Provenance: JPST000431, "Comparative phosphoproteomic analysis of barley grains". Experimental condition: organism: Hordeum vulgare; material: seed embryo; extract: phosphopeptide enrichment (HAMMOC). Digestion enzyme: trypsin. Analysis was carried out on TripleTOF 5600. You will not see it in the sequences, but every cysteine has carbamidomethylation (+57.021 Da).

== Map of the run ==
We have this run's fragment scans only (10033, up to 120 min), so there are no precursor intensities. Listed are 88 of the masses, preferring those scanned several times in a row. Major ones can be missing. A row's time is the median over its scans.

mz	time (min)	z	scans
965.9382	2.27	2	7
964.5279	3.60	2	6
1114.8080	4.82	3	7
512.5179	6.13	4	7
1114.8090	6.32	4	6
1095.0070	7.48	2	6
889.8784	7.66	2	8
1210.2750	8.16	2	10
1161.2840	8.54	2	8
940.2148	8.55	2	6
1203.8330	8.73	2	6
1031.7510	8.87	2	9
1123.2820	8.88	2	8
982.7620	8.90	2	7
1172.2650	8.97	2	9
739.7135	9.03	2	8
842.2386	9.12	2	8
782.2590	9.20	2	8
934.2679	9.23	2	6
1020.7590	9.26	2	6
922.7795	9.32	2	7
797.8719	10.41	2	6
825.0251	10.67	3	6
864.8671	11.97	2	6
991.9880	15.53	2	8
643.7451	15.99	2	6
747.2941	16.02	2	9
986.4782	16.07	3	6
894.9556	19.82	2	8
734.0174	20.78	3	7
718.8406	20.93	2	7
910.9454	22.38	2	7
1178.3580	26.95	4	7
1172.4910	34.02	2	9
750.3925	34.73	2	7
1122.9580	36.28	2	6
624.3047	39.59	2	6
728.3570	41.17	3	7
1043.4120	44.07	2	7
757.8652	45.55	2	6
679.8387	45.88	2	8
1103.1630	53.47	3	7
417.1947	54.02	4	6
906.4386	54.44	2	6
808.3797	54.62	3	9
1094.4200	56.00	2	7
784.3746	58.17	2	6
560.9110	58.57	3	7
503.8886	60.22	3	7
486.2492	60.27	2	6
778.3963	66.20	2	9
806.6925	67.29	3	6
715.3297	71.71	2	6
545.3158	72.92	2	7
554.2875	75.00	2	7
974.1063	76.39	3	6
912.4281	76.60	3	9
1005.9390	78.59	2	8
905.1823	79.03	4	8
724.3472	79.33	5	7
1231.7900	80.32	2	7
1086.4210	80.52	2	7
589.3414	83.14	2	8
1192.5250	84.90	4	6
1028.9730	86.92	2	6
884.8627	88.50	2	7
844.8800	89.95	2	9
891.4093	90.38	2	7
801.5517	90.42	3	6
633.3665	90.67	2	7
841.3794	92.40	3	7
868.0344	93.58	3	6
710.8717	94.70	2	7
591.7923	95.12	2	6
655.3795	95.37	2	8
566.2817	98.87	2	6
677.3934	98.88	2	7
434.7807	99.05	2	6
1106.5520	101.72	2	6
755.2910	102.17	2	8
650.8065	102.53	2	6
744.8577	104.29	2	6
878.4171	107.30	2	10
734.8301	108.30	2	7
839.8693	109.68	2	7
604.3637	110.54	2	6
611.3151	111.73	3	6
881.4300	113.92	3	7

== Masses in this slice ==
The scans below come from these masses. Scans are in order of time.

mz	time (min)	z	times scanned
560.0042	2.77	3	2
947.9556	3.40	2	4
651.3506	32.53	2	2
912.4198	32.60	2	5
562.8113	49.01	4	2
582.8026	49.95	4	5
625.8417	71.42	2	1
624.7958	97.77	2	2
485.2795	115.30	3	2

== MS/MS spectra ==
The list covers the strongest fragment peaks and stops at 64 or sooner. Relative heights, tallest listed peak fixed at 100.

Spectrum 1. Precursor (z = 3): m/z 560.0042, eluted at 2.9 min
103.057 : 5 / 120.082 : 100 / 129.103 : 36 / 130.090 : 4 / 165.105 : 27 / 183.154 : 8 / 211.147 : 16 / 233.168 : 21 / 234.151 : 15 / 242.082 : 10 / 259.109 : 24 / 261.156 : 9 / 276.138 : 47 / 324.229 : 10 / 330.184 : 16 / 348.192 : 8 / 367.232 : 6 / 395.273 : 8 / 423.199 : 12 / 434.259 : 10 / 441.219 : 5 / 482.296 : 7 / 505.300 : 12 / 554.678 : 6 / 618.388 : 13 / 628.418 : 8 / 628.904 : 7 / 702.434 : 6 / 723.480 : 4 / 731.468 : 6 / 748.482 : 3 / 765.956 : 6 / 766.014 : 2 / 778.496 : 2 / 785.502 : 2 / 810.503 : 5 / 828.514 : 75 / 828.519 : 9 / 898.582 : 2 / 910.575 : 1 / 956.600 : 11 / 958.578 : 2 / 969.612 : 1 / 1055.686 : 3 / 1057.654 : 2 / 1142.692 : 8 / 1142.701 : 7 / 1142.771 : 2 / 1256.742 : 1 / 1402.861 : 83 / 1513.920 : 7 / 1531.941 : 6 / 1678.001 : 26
Likeliest peptide: FQFLSVKPLLASLSK (prob. 99%)
Ion assignments:
120.082: imm(F)
129.103: y1-H2O
259.109: b2-NH3
276.138: b2
324.229: int PLL
348.192: int FLS
423.199: b3
434.259: y4
482.296: int PLLAS
505.300: y5
618.388: y6
731.468: y7
765.956: y14++
810.503: y8-H2O
828.519: y8
956.600: y9
1055.686: y10
1142.701: y11
1402.861: y13
1513.920: y14-NH3
1678.001: parent

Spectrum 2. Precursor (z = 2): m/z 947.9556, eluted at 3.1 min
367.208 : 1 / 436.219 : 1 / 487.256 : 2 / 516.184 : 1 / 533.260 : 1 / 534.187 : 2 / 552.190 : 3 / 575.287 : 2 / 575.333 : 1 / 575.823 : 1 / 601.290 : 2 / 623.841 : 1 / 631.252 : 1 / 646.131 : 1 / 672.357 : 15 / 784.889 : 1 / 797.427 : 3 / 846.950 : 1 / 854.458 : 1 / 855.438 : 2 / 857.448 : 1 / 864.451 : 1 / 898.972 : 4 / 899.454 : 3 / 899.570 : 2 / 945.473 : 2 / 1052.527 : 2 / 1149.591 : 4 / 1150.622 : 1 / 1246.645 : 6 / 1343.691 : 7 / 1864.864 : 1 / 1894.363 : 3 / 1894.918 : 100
Likeliest peptide: LPSSS(ph)PPPPTGPVNPASGR (prob. 40%); or LPS(ph)SSPPPPTGPVNPASGR (prob. 30%); or LPSS(ph)SPPPPTGPVNPASGR (prob. 15%)
These differ only in where the modification sits.
Ion assignments under the best match:
487.256: y5
534.187: b5-H2O
623.841: y13++
631.252: b6-H2O
672.357: y14++
797.427: y8
854.458: y9
898.972: parent-H3PO4++
1149.591: y12
1246.645: y13
1343.691: y14

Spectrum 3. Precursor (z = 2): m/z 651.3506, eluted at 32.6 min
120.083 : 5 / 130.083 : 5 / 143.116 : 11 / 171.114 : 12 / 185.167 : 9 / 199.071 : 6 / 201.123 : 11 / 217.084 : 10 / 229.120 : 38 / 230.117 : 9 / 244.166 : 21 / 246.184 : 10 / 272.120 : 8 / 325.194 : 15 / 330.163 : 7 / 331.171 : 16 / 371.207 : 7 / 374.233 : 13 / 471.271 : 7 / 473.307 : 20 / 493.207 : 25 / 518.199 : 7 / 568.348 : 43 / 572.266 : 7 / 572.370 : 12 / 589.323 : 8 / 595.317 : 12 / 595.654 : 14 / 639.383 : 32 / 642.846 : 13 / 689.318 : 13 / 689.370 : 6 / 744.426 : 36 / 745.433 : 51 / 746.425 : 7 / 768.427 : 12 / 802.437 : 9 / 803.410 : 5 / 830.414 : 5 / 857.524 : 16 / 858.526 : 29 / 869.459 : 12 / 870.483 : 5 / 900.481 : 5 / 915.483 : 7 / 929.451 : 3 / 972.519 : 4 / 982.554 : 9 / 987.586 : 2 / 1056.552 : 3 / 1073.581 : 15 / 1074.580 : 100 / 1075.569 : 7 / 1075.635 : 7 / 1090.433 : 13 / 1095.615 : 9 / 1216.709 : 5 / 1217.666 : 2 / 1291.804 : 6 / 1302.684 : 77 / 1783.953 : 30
Likeliest peptide: VESEIGDVVGAVK (prob. 99%)
Ion assignments:
201.123: a2
229.120: b2
246.184: y2
330.163: int SEI
374.233: y4
473.307: y5
572.370: y6
642.846: parent-NH3++
744.426: y8
857.524: y9
1056.552: y11-NH3
1073.581: y11
Probably co-isolated: VAPEEHPVLLTEAPLNPK, charge 3, m/z 652.03; its peaks: b2 171.114, y2 244.166, y5 568.348, y6 639.383, y7 768.427, b9 972.519, y9 982.554, y16 1783.953

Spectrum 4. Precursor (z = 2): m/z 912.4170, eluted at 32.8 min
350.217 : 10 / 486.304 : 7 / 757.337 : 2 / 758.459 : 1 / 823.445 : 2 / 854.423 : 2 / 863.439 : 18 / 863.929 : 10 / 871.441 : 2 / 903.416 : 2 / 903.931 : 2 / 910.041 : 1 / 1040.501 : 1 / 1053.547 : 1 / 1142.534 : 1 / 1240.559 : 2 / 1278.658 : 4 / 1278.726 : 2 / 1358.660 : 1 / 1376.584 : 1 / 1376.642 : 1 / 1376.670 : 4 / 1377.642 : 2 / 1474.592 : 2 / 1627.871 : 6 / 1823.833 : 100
Likeliest peptide: VLHPQLS(ph)GQMS(ph)PLTR (prob. 90%)
Ion assignments:
350.217: b3
486.304: y4
863.439: parent-H3PO4++
871.441: y8-H3PO4
903.416: parent-H2O++
1040.501: b9
1240.559: b11-H3PO4
1376.642: y12-H3PO4
1377.642: y12-H3PO4 13C
1474.592: y12
1823.833: parent

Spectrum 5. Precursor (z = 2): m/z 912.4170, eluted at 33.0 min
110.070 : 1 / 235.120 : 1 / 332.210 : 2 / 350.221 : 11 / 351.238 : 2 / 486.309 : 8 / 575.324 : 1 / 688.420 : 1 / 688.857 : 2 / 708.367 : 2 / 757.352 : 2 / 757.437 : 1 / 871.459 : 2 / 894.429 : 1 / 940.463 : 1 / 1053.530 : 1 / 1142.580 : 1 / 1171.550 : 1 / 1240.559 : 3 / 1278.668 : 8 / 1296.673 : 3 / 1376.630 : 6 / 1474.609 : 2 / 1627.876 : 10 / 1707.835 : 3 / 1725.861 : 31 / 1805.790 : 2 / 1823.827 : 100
The same precursor as scan 4 and at about the same time. The peaks in common include scan 4's b3, y4 and y12.
Likeliest peptide: VLHPQLS(ph)GQMS(ph)PLTR (prob. 99%)
Ion assignments:
110.070: imm(H)
332.210: b3-H2O
350.221: b3
486.309: y4
575.324: b5
688.420: b6
757.352: y13-H3PO4++
757.437: b7-H3PO4
871.459: y8-H3PO4
894.429: b8-H2O
1171.550: b10
1240.559: b11-H3PO4
1376.630: y12-H3PO4
1474.609: y12

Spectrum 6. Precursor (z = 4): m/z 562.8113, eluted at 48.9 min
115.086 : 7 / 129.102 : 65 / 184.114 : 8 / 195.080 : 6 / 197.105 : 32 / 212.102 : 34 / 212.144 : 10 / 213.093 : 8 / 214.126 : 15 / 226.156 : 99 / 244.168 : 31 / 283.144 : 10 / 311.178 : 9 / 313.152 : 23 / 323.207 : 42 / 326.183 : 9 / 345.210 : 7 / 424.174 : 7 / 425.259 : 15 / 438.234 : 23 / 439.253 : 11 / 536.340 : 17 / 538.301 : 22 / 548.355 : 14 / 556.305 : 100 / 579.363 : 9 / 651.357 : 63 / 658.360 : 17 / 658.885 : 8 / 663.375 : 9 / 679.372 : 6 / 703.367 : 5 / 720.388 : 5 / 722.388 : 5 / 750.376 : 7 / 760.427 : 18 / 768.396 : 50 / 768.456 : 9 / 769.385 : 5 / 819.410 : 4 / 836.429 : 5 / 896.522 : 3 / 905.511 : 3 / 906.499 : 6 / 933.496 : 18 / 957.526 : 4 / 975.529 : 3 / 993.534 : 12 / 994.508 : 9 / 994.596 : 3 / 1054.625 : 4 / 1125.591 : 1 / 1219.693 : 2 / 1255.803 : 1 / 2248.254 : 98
Likeliest peptide: GRPPKDPNAPPKPKPDPNTPK (prob. 99%)
Ion assignments:
129.102: y1-H2O
197.105: b2-NH3
212.102: int PN
214.126: b2
226.156: y2-H2O
244.168: y2
311.178: b3
313.152: int PNT
323.207: int PPK
326.183: b6++
345.210: y3
438.234: int PPKD
439.253: y12+++
536.340: b5
538.301: y5-H2O
548.355: int PPKPK
556.305: y5
651.357: b6
658.360: y12++
750.376: y7-H2O
768.396: y7
933.496: b9
975.529: y9-H2O
993.534: y9
994.508: b19-NH3++

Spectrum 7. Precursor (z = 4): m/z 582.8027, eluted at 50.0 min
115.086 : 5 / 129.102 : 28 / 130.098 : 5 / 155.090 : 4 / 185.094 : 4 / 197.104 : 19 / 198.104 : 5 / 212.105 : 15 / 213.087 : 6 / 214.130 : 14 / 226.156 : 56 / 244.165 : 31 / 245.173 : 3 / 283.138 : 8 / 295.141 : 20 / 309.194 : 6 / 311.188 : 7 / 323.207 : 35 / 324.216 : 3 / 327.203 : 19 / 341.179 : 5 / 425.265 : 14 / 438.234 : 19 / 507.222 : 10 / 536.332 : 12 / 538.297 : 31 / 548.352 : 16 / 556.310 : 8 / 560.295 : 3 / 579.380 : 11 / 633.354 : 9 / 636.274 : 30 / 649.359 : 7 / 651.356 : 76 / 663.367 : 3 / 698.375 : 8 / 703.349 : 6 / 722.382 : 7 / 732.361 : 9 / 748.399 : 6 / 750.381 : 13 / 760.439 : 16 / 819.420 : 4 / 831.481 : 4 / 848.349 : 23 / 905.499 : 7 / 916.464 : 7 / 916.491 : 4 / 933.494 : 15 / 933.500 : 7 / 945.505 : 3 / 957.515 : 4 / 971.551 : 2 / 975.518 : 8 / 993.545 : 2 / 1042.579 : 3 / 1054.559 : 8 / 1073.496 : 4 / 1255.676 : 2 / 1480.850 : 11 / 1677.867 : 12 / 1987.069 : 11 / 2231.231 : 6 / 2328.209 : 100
Relative to scan 6, this peptide measures about 79.97 Da heavier. Recurring here: that scan's b2, b5, b6, b9 and y2. Moved by the same mass: that scan's y5 to 636.274, y7 to 848.349, y9 to 1073.496.
Likeliest peptide: GRPPKDPNAPPKPKPDPNT(ph)PK (prob. 99%)
Ion assignments:
129.102: y1-H2O
197.104: b2-NH3
212.105: int PN
213.087: int DP
214.130: b2
226.156: y2-H2O
244.165: y2
283.138: int PNA
311.188: b3
323.207: int PPK
327.203: y3-H3PO4
341.179: int PKD
438.234: int PPKD
536.332: b5
538.297: y5-H3PO4
548.352: int PPKPK
633.354: b6-H2O
636.274: y5
649.359: y12-H3PO4++
651.356: b6
748.399: b7
750.381: y7-H3PO4
848.349: y7
905.499: a9
916.464: b9-NH3
933.494: b9
975.518: y9-H3PO4
1073.496: y9
1255.676: b12
1480.850: b14
1677.867: y15
1987.069: b19-H3PO4

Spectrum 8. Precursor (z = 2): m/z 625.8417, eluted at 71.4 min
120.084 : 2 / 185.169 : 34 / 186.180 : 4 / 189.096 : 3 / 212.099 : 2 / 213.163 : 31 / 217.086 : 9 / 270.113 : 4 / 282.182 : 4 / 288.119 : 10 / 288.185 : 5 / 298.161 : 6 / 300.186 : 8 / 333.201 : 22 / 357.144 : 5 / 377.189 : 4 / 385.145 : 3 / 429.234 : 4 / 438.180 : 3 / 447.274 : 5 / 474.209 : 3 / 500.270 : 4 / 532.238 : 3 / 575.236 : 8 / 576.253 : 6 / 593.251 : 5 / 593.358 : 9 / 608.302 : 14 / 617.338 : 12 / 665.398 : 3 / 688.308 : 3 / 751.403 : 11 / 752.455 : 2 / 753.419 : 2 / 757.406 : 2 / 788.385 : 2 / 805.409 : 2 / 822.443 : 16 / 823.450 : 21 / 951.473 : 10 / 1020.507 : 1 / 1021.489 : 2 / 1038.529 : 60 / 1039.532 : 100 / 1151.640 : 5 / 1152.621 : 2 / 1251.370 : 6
Likeliest peptide: VLSEASAFIWK (prob. 99%)
Ion assignments:
120.084: imm(F)
213.163: b2
282.182: b3-H2O
288.119: int SEA
300.186: b3
429.234: b4
500.270: b5
617.338: parent-NH3++
751.403: y6
805.409: b8
822.443: y7
1020.507: y9-H2O
1021.489: y9-NH3
1038.529: y9

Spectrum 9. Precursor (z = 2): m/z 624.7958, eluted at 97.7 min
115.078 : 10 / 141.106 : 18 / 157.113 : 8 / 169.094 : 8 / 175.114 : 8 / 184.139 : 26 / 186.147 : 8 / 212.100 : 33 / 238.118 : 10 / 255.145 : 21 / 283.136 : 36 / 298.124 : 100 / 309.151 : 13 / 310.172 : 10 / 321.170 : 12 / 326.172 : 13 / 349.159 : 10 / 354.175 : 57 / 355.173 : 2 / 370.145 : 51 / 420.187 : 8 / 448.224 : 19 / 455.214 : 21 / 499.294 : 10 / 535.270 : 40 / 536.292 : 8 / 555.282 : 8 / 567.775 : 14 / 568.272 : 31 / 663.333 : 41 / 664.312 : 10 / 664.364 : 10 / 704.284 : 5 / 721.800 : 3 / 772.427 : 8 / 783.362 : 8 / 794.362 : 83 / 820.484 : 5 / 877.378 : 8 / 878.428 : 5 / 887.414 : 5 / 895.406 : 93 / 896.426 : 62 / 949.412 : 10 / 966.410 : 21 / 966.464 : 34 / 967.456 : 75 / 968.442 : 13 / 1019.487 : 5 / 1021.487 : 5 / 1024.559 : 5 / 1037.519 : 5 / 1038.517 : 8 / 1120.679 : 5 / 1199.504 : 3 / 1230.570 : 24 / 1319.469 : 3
Likeliest peptide: GGPAATMQSAAMR (prob. 99%)
Ion assignments:
212.100: b3
255.145: a4
283.136: b4
354.175: b5
535.270: y5
567.775: y11++
663.333: y6
794.362: y7
895.406: y8
949.412: y9-NH3
966.464: y9
1019.487: y10-H2O

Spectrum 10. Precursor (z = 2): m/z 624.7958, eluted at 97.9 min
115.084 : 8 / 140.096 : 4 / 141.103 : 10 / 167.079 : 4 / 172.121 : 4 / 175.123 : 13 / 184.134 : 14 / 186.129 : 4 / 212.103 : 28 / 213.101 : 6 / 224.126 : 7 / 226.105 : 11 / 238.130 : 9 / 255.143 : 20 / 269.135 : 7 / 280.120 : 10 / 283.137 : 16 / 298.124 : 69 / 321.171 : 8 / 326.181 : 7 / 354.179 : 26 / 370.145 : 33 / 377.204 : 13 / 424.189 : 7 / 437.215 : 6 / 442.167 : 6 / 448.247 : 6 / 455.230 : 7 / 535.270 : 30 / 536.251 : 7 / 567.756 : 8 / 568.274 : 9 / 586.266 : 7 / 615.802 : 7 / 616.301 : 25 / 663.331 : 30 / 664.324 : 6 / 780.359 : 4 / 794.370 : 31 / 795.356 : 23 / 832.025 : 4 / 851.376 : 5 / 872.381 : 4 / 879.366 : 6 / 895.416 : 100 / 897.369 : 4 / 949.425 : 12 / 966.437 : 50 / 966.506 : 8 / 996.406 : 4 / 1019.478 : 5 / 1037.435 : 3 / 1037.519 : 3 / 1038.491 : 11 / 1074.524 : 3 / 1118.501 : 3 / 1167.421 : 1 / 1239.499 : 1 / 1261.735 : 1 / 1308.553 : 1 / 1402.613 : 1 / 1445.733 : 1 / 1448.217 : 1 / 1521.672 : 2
Same precursor as scan 9 and at about the same time. Recurring here: scan 9's b3, b4, b5, y5, y6, y7 and y8.
Likeliest peptide: GGPAATMQSAAMR (prob. 99%)
Ion assignments:
175.123: y1
212.103: b3
283.137: b4
354.179: b5
377.204: y3
437.215: b6-H2O
455.230: b6
535.270: y5
586.266: b7
615.802: parent-H2O++
663.331: y6
794.370: y7
872.381: b10
895.416: y8
949.425: y9-NH3
966.437: y9
1019.478: y10-H2O

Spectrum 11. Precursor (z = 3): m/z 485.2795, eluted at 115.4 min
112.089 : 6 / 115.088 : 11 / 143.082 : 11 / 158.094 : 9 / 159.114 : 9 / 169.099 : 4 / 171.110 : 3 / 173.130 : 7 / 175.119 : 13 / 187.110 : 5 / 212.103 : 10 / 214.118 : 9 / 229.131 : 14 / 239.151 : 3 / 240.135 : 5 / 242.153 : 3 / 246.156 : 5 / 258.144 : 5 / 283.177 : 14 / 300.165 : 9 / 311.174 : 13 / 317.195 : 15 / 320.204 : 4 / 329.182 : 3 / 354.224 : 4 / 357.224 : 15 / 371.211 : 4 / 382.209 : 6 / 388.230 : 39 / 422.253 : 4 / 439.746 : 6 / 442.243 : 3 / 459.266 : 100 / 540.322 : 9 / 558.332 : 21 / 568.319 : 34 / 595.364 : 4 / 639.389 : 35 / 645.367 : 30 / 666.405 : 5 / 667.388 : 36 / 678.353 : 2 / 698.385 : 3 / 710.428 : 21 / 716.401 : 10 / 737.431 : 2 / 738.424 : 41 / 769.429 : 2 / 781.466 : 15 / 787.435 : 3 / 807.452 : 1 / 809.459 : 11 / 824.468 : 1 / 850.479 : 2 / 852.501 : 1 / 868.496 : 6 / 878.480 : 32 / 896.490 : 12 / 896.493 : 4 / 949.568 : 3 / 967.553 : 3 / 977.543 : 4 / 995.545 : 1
Likeliest peptide: TVRPGGVAASVAAAAR (prob. 99%)
Ion assignments:
143.082: int AA
158.094: y1-NH3
173.130: a2
175.119: y1
212.103: int PGG
214.118: int GGV
229.131: y2-NH3
240.135: int ASV-H2O
246.156: y2
258.144: int ASV
300.165: y3-NH3
317.195: y3
329.182: int VAAS
357.224: b3
382.209: int PGGVA
388.230: y4
439.746: b10-H2O++
442.243: y5-NH3
459.266: y5
540.322: a6
558.332: y6
568.319: b6
639.389: a7
645.367: y7
667.388: b7
698.385: y8-H2O
710.428: a8
716.401: y8
738.424: b8
769.429: y9-H2O
781.466: a9
787.435: y9
809.459: b9
868.496: y10-H2O
878.480: b10-H2O
896.493: b10
977.543: b11-H2O

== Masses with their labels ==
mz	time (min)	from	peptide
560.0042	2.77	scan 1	FQFLSVKPLLASLSK
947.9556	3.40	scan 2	LPSSS(ph)PPPPTGPVNPASGR (site uncertain)
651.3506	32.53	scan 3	VESEIGDVVGAVK
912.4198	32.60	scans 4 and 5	VLHPQLS(ph)GQMS(ph)PLTR
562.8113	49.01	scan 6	GRPPKDPNAPPKPKPDPNTPK
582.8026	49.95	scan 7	GRPPKDPNAPPKPKPDPNT(ph)PK
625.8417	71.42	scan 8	VLSEASAFIWK
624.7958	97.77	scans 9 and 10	GGPAATMQSAAMR
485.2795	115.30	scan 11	TVRPGGVAASVAAAAR